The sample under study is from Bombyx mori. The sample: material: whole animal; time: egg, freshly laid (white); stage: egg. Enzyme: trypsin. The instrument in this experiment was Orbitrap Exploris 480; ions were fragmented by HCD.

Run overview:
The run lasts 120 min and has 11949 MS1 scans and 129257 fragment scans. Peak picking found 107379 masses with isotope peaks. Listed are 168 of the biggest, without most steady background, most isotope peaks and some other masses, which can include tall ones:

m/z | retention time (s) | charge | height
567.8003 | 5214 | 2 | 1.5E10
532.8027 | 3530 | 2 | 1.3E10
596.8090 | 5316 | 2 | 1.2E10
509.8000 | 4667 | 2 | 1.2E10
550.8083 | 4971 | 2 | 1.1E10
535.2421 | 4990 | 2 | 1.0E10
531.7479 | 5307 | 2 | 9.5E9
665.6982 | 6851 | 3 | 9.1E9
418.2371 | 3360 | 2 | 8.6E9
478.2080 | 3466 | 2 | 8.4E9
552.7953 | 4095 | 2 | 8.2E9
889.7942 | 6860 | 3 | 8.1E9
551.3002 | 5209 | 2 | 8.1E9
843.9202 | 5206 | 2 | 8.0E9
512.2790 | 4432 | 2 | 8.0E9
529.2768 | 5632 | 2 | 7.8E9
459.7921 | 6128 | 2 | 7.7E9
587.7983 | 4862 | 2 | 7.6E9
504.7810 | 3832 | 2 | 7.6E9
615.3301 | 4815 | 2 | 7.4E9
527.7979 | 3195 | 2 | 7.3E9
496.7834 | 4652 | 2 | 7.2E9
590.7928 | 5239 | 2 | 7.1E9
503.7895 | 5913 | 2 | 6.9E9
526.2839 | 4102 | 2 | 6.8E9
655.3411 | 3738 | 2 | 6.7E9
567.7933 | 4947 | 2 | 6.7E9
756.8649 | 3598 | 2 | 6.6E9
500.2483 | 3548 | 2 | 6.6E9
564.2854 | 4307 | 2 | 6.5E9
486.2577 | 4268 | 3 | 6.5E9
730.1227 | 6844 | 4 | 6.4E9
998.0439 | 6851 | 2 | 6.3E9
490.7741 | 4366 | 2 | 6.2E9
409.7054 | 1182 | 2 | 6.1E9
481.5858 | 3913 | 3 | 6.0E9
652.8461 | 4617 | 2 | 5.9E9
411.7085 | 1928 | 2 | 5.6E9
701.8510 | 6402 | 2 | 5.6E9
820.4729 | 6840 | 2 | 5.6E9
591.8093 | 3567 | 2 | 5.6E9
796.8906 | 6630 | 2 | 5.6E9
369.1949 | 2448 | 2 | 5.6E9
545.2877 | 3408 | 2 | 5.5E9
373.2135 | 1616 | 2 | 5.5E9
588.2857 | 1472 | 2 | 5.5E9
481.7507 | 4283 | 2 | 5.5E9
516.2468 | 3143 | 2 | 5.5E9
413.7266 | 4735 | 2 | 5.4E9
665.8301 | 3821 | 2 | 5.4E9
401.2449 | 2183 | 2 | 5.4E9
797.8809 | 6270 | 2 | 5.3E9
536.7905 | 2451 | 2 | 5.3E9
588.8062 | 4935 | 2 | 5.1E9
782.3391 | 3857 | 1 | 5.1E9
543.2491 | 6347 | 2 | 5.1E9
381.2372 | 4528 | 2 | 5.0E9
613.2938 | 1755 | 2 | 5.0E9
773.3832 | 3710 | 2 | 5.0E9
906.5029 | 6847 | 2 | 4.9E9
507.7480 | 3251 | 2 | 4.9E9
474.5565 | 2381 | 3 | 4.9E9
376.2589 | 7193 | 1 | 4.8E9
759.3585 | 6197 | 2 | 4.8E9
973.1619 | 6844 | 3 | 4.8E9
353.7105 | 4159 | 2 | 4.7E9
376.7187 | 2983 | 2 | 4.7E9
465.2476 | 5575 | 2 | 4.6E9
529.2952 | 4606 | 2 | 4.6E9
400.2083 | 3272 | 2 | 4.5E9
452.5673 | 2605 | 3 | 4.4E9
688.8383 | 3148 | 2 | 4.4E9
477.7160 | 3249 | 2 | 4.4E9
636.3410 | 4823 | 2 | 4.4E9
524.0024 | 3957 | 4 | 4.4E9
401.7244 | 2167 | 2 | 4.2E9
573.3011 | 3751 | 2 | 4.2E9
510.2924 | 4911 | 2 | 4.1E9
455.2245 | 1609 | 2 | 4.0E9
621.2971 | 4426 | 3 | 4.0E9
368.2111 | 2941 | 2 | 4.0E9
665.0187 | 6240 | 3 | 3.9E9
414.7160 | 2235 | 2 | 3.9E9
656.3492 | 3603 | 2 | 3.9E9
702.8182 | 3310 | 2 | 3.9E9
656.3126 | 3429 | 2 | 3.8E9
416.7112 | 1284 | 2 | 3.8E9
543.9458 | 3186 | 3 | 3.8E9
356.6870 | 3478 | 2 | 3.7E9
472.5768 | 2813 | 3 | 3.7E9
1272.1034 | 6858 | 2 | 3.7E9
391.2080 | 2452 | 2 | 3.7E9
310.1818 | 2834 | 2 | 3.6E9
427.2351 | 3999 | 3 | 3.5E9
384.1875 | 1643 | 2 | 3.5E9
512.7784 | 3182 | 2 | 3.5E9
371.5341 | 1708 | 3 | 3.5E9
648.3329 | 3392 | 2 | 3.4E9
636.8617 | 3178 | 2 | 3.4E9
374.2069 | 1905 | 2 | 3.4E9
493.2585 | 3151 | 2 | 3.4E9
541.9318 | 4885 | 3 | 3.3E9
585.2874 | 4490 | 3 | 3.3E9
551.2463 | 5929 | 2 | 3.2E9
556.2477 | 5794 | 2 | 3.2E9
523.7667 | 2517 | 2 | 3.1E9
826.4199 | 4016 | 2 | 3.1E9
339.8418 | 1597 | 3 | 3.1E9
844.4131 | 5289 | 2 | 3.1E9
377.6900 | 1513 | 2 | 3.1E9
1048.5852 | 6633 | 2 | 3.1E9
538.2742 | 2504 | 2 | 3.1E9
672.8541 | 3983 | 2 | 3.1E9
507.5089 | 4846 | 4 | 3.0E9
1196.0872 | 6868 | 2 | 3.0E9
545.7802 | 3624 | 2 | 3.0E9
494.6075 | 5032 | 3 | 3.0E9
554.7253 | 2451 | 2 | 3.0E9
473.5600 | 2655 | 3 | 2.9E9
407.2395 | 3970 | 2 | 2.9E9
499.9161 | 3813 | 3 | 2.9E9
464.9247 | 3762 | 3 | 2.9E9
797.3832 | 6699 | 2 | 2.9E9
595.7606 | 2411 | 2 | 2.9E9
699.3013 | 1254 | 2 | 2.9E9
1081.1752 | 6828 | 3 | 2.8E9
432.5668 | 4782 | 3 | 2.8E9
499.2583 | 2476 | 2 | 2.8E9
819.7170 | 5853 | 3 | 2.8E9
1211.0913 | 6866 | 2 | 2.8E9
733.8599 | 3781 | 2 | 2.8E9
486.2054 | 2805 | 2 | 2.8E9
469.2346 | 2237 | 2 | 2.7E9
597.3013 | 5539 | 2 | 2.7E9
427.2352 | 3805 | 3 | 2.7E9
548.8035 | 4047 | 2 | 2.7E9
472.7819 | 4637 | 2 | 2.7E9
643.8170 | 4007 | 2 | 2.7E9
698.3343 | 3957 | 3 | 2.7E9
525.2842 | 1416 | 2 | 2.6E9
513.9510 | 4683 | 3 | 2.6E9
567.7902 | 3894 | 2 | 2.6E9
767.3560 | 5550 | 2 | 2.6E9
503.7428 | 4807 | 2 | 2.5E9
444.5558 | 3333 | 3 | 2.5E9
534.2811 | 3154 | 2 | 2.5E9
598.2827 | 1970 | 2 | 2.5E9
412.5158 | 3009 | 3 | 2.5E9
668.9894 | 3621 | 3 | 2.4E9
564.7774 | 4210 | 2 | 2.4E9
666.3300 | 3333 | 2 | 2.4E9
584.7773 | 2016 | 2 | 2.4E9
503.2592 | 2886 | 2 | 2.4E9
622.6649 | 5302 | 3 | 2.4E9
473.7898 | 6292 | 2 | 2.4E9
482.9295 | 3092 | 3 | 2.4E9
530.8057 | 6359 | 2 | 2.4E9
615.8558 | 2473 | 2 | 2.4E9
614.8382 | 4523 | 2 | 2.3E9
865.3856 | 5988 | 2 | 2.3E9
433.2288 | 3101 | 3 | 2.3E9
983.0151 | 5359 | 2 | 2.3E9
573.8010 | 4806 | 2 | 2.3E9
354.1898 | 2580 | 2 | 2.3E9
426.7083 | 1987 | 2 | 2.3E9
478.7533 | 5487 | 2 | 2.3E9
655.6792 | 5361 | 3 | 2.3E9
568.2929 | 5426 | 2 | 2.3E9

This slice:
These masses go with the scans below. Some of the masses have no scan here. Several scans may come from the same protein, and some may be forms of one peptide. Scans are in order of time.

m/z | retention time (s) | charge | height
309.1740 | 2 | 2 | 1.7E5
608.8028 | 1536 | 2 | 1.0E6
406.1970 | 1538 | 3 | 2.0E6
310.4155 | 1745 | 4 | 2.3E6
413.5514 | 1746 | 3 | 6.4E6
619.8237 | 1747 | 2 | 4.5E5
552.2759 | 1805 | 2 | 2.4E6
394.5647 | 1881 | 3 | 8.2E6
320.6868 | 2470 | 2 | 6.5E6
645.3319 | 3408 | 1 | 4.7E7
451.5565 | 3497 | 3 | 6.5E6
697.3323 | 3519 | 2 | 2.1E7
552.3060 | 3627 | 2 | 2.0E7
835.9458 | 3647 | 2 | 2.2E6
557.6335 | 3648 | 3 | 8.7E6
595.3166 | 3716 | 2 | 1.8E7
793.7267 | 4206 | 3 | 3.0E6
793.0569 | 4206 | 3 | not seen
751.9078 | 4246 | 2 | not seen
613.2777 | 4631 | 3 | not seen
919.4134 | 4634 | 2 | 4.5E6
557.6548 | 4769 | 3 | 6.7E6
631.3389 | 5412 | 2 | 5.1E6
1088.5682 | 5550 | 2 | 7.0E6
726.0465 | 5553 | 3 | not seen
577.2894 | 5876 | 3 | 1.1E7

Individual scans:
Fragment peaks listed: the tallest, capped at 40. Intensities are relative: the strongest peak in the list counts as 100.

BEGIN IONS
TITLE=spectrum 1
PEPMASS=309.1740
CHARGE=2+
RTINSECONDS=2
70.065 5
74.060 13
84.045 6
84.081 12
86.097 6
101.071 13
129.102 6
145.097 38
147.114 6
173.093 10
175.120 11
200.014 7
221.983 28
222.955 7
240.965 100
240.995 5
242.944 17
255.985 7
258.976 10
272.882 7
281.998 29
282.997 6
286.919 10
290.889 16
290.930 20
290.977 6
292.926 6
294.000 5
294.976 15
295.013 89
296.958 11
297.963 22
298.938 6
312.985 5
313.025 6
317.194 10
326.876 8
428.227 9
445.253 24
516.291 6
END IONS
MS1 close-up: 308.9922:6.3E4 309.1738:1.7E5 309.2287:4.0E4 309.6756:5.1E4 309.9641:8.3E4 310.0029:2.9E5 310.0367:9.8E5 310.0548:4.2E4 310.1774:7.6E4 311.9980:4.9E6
Candidates, best first:
1. TAAGAAR	90%
Labelled peaks:
mz,ion
145.097,a2
445.253,y5
74.060,a1
175.120,y1
317.194,y3
173.093,b2
428.227,y5-NH3
516.291,y6

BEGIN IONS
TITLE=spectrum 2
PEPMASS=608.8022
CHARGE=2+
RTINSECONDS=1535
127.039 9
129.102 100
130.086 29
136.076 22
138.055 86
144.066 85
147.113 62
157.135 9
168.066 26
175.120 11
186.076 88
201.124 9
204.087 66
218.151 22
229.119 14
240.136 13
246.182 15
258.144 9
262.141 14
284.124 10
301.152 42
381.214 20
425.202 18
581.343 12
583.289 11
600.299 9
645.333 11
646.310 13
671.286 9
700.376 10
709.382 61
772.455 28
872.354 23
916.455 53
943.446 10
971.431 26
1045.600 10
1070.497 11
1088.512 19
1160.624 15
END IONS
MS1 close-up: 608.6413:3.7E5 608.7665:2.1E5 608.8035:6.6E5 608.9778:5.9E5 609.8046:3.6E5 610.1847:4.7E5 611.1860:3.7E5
Candidates, best first:
1. KGDPANC[+57.0215]EVVK	99%
Labelled peaks:
mz,ion
129.102,y1-H2O
147.113,y1
916.455,y8
301.152,b3
130.086,y1-NH3
971.431,b9
872.354,b8
1088.512,y10
246.182,y2
1070.497,b10
583.289,b6
284.124,b3-NH3
671.286,internal-PANC[+57.0215]EV
600.299,parent-NH3++

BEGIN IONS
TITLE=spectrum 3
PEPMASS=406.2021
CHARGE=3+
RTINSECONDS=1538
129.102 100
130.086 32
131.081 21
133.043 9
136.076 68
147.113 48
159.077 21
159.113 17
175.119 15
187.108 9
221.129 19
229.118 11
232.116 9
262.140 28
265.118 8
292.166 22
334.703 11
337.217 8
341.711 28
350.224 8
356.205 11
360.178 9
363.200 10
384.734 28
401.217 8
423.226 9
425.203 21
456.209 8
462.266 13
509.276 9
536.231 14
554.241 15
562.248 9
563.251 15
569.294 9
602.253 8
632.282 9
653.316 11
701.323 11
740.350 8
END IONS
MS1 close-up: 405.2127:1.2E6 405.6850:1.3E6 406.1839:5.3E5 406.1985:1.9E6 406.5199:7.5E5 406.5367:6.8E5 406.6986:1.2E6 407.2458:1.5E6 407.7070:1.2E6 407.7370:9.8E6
Candidates, best first:
1. KGDPANC[+57.0215]EVVK	60%
Labelled peaks:
mz,ion
129.102,y1-H2O
147.113,y1
130.086,y1-NH3
133.043,imm. C(cam)

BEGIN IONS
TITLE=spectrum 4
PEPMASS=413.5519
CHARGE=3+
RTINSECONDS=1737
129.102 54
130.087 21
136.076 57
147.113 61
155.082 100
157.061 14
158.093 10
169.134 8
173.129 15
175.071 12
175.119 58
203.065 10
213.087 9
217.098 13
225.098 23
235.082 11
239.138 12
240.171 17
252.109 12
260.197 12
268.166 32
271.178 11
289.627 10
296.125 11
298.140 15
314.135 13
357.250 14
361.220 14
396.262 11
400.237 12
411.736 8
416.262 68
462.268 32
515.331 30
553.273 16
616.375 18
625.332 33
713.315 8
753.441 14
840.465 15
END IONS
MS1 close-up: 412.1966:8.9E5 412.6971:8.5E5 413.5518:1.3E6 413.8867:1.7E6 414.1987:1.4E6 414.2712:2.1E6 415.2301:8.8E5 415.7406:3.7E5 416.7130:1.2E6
Candidates, best first:
1. FNHSHTVGALR	99%
Labelled peaks:
mz,ion
416.262,y4
175.119,y1
515.331,y5
616.375,y6
840.465,y8
753.441,y7
271.178,y2-NH3
158.093,y1-NH3
411.736,y8-H2O++

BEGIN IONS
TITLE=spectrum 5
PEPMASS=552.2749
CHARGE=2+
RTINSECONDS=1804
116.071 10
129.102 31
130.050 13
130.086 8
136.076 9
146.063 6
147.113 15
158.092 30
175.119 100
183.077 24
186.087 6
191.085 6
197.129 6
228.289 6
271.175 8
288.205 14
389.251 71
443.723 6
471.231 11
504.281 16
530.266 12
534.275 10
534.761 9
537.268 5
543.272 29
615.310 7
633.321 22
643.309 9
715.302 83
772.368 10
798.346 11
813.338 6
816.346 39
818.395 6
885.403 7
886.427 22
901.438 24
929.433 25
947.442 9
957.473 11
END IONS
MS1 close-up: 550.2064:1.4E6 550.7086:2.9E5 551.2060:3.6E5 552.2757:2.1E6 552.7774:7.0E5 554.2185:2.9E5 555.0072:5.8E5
Candidates, best first:
1. [+42.0106]-SANREDTLR	99%
Labelled peaks:
mz,ion
175.119,y1
715.302,b6
389.251,y3
816.346,b7
158.092,y1-NH3
543.272,parent-H2O++
929.433,b8
183.077,b2-H2O
901.438,a8
633.321,y5
504.281,y4
288.205,y2
130.050,b1
798.346,b7-H2O
957.473,y8-NH3
471.231,b4
271.175,y2-NH3
615.310,y5-H2O
443.723,y7-NH3++
186.087,internal-AN

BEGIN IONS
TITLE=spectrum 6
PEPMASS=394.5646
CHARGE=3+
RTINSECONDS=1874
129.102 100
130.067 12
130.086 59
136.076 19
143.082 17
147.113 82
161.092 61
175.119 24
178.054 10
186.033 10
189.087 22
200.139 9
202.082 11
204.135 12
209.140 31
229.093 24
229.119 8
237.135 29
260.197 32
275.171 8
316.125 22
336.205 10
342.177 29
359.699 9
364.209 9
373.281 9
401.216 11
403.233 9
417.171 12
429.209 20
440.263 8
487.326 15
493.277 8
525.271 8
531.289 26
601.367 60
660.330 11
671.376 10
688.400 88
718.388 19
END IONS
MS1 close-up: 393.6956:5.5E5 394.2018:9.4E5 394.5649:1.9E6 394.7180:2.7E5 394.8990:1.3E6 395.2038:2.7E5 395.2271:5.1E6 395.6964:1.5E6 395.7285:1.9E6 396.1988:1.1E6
Candidates, best first:
1. HVVKPQAFAGK	99%
Labelled peaks:
mz,ion
129.102,y1-H2O
147.113,y1
130.086,y1-NH3
209.140,a2
237.135,b2
718.388,y7
204.135,y2
336.205,b3
359.699,y7++
275.171,y3
493.277,y5
Apparently also in the isolation window: TSNNIIK (2+, m/z 395.23): b2 189.087, y2 260.197, y3 373.281, b4 417.171, y4 487.326, y5 601.367, y6 688.400

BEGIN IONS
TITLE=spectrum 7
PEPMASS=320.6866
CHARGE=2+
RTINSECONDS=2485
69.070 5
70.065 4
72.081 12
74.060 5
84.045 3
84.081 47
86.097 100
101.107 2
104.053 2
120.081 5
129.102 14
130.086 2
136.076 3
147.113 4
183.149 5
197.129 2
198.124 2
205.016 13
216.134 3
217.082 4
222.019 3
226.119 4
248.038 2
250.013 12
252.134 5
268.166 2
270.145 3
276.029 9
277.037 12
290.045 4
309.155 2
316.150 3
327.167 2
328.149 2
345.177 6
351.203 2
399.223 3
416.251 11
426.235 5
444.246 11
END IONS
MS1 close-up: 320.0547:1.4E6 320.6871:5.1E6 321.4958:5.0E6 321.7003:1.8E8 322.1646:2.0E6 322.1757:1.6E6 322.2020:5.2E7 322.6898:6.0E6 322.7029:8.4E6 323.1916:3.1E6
Candidates, best first: no confident match

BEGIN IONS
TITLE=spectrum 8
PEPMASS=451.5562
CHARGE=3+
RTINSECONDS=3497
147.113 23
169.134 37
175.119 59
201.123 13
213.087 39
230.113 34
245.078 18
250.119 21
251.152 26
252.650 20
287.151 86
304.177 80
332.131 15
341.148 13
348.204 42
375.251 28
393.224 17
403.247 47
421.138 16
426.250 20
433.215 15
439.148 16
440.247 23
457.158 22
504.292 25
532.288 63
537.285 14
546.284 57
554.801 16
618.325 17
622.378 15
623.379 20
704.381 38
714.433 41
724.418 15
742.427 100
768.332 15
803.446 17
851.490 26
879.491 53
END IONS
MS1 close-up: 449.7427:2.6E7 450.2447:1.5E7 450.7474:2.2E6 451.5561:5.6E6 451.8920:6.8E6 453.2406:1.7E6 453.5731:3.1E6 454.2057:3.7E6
Candidates, best first:
1. HLPSPPKC[+57.0215]C[+57.0215]TR	90%
Labelled peaks:
mz,ion
532.288,b5
175.119,y1
348.204,b3
251.152,b2
504.292,a5

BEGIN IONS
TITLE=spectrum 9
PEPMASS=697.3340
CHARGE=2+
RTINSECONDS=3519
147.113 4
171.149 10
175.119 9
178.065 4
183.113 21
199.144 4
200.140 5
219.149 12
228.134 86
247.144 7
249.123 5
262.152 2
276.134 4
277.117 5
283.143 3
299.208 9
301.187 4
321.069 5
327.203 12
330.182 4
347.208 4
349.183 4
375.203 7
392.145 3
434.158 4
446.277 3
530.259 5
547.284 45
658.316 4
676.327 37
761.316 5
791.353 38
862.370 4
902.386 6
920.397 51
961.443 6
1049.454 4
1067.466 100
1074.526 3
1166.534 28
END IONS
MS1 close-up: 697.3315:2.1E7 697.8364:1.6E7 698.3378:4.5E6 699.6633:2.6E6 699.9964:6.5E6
Candidates, best first:
1. GAVVFEDEPTSSR	99%
Labelled peaks:
mz,ion
1067.466,y9
228.134,b3
920.397,y8
547.284,y5
791.353,y7
676.327,y6
1166.534,y10
327.203,b4
219.149,internal-VF-CO
171.149,internal-VV-CO
175.119,y1
299.208,a4
247.144,internal-VF
902.386,y8-H2O
530.259,y5-NH3
277.117,internal-FE
200.140,a3
249.123,internal-FE-CO
658.316,y6-H2O
1049.454,y9-H2O
199.144,internal-VV
349.183,y3
392.145,internal-FED
262.152,y2

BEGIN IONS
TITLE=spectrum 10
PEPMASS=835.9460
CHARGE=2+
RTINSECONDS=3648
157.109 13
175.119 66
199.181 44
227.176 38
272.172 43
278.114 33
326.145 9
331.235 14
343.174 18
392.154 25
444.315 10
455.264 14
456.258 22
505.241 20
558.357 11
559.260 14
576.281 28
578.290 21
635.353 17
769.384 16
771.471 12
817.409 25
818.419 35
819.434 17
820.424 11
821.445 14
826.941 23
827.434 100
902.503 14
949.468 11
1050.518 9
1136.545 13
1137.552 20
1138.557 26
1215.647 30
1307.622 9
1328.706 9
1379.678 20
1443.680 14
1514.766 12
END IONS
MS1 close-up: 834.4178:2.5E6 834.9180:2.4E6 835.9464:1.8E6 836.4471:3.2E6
Candidates, best first:
1. RGEIPSELSGQGVSVR	90%
Labelled peaks:
mz,ion
827.434,parent-NH3++
175.119,y1
1215.647,y12
1138.557,b11-NH3 isotope
826.941,parent-H2O++
456.258,b4
505.241,b10-NH3++
1137.552,b11-NH3
1379.678,b14-H2O
343.174,b3
769.384,b7
902.503,y9
157.109,y1-H2O
1514.766,y15
1328.706,y13
326.145,b3-NH3

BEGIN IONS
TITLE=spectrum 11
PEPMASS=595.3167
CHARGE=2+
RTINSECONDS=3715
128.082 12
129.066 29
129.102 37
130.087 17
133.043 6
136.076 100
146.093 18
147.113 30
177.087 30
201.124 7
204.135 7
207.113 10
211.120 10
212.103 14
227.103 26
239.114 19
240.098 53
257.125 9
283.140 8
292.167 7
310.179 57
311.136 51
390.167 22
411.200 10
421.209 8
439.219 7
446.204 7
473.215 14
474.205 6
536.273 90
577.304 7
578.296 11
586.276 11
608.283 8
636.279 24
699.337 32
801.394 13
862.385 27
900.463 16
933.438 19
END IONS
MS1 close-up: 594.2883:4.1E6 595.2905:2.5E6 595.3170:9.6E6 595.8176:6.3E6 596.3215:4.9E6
Candidates, best first:
1. IKDVGGAC[+57.0215]VLSA	90%
Labelled peaks:
mz,ion
177.087,y2
900.463,b9
801.394,b8
133.043,imm. C(cam)

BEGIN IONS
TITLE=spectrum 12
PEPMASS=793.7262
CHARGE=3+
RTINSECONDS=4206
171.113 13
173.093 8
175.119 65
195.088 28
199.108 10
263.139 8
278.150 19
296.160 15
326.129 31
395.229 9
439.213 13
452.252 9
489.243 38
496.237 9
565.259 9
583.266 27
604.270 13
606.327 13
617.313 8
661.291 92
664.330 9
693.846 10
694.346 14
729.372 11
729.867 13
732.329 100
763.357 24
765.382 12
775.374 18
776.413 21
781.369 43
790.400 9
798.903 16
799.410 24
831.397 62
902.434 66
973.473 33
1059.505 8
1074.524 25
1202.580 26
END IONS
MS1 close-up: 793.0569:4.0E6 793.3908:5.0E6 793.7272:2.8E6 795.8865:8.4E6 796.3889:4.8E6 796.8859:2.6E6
Candidates, best first:
1. GHMLGSPTPPTVGATAAVAGDQADR as its M+2 isotope	99%
Labelled peaks:
mz,ion
732.329,y7
661.291,y6
902.434,y9
175.119,y1
831.397,y8
781.369,b8
489.243,y4
973.473,y10
326.129,b3
195.088,b2
583.266,b6
1202.580,y13
1074.524,y11
763.357,b8-H2O
799.410,y17++ isotope
278.150,internal-PTP-H2O
798.903,y17++
296.160,internal-PTP
694.346,b15-H2O++ isotope
171.113,internal-LG
604.270,y5
439.213,b4
729.372,b16-H2O++
199.108,internal-PT
693.846,b15-H2O++
496.237,b5
565.259,b6-H2O
395.229,internal-PPTV
452.252,internal-PPTVG
173.093,internal-AT

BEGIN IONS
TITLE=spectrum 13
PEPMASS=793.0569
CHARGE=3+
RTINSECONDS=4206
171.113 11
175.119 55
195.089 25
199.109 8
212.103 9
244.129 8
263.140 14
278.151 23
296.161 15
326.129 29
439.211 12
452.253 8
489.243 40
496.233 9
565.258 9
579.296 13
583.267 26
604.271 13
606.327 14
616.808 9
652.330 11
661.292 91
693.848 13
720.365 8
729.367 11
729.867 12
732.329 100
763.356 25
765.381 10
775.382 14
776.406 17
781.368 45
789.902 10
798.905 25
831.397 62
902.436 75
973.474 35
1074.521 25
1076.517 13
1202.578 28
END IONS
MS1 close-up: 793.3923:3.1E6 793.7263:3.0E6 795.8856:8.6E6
Candidates, best first:
1. GHMLGSPTPPTVGATAAVAGDQADR	99%
Labelled peaks:
mz,ion
732.329,y7
661.292,y6
902.436,y9
831.397,y8
175.119,y1
781.368,b8
489.243,y4
973.474,y10
326.129,b3
1202.578,y13
583.267,b6
1074.521,y11
195.089,b2
763.356,b8-H2O
798.905,y17++
278.151,internal-PTP-H2O
296.161,internal-PTP
693.848,b15-H2O++
1076.517,b11
604.271,y5
579.296,b12-H2O++
729.867,b16-H2O++ isotope
439.211,b4
729.367,b16-H2O++
171.113,internal-LG
652.330,b14++
789.902,y17-H2O++
565.258,b6-H2O
616.808,b13++
496.233,b5
199.109,internal-PT
244.129,internal-ATA
452.253,internal-PPTVG

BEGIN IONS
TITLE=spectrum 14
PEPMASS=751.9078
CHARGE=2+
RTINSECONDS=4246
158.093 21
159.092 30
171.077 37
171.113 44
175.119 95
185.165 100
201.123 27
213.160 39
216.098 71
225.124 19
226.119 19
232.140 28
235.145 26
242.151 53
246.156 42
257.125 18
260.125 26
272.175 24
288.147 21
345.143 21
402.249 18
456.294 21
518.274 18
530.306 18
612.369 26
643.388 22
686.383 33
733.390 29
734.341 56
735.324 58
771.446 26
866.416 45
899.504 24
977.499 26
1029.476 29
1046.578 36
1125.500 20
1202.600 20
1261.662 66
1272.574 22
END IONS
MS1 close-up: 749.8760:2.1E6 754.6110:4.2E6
Candidates, best first:
1. LQSQFQQLQGAVR	99%
Labelled peaks:
mz,ion
175.119,y1
1261.662,y11
242.151,b2
1046.578,y9
771.446,y7
899.504,y8
643.388,y6
158.093,y1-NH3
225.124,b2-NH3
530.306,y5
257.125,internal-QGA
402.249,y4

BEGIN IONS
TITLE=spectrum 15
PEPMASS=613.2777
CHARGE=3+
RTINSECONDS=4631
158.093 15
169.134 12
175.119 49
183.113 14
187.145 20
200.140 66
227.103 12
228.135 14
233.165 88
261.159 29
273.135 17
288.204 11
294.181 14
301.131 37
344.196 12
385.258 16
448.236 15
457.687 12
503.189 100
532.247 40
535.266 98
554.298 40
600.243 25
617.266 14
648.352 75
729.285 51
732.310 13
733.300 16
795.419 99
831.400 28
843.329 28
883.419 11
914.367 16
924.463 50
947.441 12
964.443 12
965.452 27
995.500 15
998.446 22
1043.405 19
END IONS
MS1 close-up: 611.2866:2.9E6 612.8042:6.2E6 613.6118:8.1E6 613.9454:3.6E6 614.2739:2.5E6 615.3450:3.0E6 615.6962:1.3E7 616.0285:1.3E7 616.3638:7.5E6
Candidates, best first:
1. HYSDPENAEFLSC[+57.0215]IR	99%
Labelled peaks:
mz,ion
503.189,b4
795.419,y6
535.266,y4
233.165,internal-FL-CO
648.352,y5
729.285,b6
924.463,y7
175.119,y1
301.131,b2
261.159,internal-FL
843.329,b7
600.243,b5
1043.405,b9
273.135,a2
914.367,b8
158.093,y1-NH3
995.500,y8
448.236,y3
457.687,b8++
227.103,internal-PE
288.204,y2

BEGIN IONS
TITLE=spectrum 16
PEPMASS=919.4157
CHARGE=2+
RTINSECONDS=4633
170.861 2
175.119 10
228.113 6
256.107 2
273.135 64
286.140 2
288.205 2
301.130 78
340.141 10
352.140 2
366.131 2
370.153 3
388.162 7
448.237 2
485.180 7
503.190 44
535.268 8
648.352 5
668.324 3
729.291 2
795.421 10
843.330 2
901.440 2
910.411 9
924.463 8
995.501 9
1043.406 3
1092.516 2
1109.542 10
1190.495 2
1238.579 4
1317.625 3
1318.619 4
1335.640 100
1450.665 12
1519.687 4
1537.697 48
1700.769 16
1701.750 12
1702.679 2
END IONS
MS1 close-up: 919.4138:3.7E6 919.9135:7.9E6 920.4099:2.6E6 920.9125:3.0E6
Same neutral mass as scan 15, at another charge and at about the same time. The peaks in common include scan 15's y1, y2, y3, y4, y5, y6, y7 and y8.
Candidates, best first:
1. HYSDPENAEFLSC[+57.0215]IR	99%
Labelled peaks:
mz,ion
1335.640,y11
301.130,b2
273.135,a2
1537.697,y13
503.190,b4
1700.769,y14
1450.665,y12
795.421,y6
1109.542,y9
175.119,y1
995.501,y8
910.411,parent-H2O++
924.463,y7
535.268,y4
388.162,b3
485.180,b4-H2O
648.352,y5
1318.619,y11-NH3
1519.687,y13-H2O
1238.579,y10
668.324,y11++
370.153,b3-H2O
1043.406,b9
1317.625,y11-H2O
366.131,internal-YSD
729.291,b6
448.237,y3
1092.516,y9-NH3
288.205,y2
843.330,b7

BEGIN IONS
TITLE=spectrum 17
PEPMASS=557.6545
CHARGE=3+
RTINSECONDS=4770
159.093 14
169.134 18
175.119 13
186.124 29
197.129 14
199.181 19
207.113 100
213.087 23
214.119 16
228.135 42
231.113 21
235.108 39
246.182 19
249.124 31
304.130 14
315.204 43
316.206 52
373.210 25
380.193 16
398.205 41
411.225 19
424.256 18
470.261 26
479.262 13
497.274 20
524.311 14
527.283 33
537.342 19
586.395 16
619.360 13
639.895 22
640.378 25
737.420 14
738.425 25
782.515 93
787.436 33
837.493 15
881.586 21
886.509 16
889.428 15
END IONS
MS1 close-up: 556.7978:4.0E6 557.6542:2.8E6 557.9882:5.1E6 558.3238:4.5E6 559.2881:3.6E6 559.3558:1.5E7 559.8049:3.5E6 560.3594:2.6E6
Candidates, best first:
1. YASAPDGKVPVINIVK	90%
Labelled peaks:
mz,ion
207.113,a2
782.515,y7
398.205,internal-PDGK
235.108,b2
639.895,y12++
881.586,y8
497.274,internal-PDGKV
537.342,internal-PVINI
246.182,y2
424.256,internal-PVIN
586.395,y5
304.130,b3-H2O

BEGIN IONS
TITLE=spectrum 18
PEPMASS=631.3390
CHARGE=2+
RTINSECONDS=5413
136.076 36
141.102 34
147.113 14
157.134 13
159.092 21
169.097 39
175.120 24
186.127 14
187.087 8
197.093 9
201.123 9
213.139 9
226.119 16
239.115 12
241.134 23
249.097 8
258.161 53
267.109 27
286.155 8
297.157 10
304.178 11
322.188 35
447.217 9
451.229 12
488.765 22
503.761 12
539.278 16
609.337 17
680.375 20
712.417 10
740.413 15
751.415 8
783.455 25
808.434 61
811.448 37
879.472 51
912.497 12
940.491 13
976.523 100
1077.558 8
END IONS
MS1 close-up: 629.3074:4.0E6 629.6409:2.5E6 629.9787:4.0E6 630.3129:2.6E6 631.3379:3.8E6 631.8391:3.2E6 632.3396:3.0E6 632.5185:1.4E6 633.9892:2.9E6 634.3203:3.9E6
Candidates, best first:
1. WVPAGAAFSSLR	99%
Labelled peaks:
mz,ion
976.523,y10
808.434,y8
258.161,a2
879.472,y9
169.097,internal-PA
141.102,internal-PA-CO
175.120,y1
488.765,y10++
159.092,imm. W
680.375,y6
609.337,y5
226.119,internal-PAG
297.157,internal-PAGA
201.123,internal-SL
751.415,y7
286.155,b2

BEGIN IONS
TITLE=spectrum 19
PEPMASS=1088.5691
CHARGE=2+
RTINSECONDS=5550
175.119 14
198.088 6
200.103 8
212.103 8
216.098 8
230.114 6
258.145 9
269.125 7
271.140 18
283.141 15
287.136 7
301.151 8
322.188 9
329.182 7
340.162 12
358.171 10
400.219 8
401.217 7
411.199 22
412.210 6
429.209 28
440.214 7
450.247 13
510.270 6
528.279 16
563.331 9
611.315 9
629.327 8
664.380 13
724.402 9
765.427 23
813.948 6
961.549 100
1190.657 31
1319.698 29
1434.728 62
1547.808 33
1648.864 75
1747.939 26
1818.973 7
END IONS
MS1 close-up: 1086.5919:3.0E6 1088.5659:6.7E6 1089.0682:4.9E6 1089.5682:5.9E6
Candidates, best first:
1. AAQSAVTLDETQPVTTLQFR	99%
Labelled peaks:
mz,ion
961.549,y8
1648.864,y14
1434.728,y12
1547.808,y13
1190.657,y10
1319.698,y11
429.209,b5
1747.939,y15
765.427,y6
411.199,b5-H2O
271.140,b3
528.279,b6
175.119,y1
450.247,y3
664.380,y5
340.162,b4-H2O
358.171,b4
322.188,y2
611.315,b7-H2O
563.331,y4
724.402,b8-H2O
258.145,internal-SAV
200.103,internal-AQ
629.327,b7
212.103,internal-TQ-H2O
216.098,internal-QS
269.125,internal-AQS-H2O
401.217,a5
287.136,internal-AQS
1818.973,y16
198.088,internal-QS-H2O
510.270,b6-H2O
230.114,internal-TQ

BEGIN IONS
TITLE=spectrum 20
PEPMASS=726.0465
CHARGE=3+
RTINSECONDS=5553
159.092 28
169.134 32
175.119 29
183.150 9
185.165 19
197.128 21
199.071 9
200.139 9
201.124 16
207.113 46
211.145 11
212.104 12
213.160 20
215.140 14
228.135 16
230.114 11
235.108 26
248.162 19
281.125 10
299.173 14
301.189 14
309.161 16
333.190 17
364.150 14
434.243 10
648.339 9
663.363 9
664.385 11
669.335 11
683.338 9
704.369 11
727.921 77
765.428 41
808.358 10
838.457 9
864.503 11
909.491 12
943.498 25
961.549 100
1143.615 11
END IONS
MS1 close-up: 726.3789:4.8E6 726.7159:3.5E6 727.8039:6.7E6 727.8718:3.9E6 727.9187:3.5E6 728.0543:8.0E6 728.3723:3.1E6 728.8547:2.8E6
The same neutral mass as scan 19, in a different charge state and at about the same time. Shared peaks include that scan's y1, y5, y6 and y8.
Candidates, best first:
1. AAQSAVTLDETQPVTTLQFR	90%
Labelled peaks:
mz,ion
961.549,y8
765.428,y6
175.119,y1
664.385,y5
864.503,y7

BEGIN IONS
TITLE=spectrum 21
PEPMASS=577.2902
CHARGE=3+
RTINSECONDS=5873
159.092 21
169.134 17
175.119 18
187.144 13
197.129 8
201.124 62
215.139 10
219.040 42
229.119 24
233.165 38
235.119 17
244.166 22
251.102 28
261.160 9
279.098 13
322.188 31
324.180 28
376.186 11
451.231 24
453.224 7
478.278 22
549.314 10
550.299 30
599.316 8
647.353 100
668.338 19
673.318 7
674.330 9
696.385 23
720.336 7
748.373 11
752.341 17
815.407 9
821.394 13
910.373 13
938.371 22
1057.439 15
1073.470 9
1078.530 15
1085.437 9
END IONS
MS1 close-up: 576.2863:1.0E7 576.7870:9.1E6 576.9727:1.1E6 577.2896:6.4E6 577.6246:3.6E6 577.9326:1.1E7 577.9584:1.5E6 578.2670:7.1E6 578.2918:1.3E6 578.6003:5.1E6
Candidates, best first: unidentified

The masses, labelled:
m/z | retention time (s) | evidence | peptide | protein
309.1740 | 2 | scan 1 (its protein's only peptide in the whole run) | TAAGAAR | Uncharacterized protein (A0A8R2R608) (rests on one peptide)
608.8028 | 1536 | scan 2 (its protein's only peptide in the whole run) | KGDPANC[+57.0215]EVVK | Bmmiple (rests on one peptide)
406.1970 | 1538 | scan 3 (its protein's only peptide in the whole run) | KGDPANC[+57.0215]EVVK (uncertain) | Bmmiple, if the peptide is right (rests on one peptide)
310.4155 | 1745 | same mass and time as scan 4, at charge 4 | FNHSHTVGALR | NSFL1 cofactor p47 (A0A8R2MA54)
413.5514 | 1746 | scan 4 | FNHSHTVGALR | NSFL1 cofactor p47 (A0A8R2MA54)
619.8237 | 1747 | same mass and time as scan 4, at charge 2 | FNHSHTVGALR | NSFL1 cofactor p47 (A0A8R2MA54)
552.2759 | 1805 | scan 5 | [+42.0106]-SANREDTLR | NSFL1 cofactor p47 (A0A8R2MA54)
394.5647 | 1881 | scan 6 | HVVKPQAFAGK | NSFL1 cofactor p47 (A0A8R2MA54)
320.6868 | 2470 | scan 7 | unlabelled | -
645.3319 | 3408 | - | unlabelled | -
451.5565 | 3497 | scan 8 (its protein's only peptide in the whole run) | HLPSPPKC[+57.0215]C[+57.0215]TR | Potassium channel domain-containing protein (A0A8R2M175) (rests on one peptide)
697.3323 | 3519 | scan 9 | GAVVFEDEPTSSR | NSFL1 cofactor p47 (A0A8R2MA54)
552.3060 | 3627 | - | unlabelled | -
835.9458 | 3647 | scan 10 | RGEIPSELSGQGVSVR | NSFL1 cofactor p47 (A0A8R2MA54)
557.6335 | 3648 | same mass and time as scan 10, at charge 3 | RGEIPSELSGQGVSVR | NSFL1 cofactor p47 (A0A8R2MA54)
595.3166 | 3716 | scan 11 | IKDVGGAC[+57.0215]VLSA | RpL27A
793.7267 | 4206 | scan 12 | GHMLGSPTPPTVGATAAVAGDQADR as its M+2 isotope | NSFL1 cofactor p47 (A0A8R2MA54)
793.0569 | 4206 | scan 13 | GHMLGSPTPPTVGATAAVAGDQADR | NSFL1 cofactor p47 (A0A8R2MA54)
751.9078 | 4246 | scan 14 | LQSQFQQLQGAVR | ER membrane protein complex subunit 1 (A0A8R2DKQ9)
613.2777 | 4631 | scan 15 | HYSDPENAEFLSC[+57.0215]IR | NSFL1 cofactor p47 (A0A8R2MA54)
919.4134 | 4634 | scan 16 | HYSDPENAEFLSC[+57.0215]IR | NSFL1 cofactor p47 (A0A8R2MA54)
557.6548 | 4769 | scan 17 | YASAPDGKVPVINIVK | RpL27A
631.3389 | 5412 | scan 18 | WVPAGAAFSSLR | ER membrane protein complex subunit 1 (A0A8R2DKQ9)
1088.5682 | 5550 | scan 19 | AAQSAVTLDETQPVTTLQFR | NSFL1 cofactor p47 (A0A8R2MA54)
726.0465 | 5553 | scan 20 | AAQSAVTLDETQPVTTLQFR | NSFL1 cofactor p47 (A0A8R2MA54)
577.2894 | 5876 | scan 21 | unlabelled | -

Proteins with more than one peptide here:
- Scans 4, 5, 6, 9, 10, 12, 13, 15, 16, 19 and 20: 8 peptides of NSFL1 cofactor p47 (A0A8R2MA54). These scans cover residues 2-10, 148-160, 217-247, 261-296, 302-321 and 332-342 of its 390 residues.
- Scans 11 and 17: 2 peptides of Large ribosomal subunit protein uL15 (RpL27A, Q5UAR1). These scans cover residues 90-105 and 137-148 of its 148 residues.
- Scans 14 and 18: 2 peptides of ER membrane protein complex subunit 1 (A0A8R2DKQ9). These scans cover residues 424-436 and 740-751 of its 918 residues.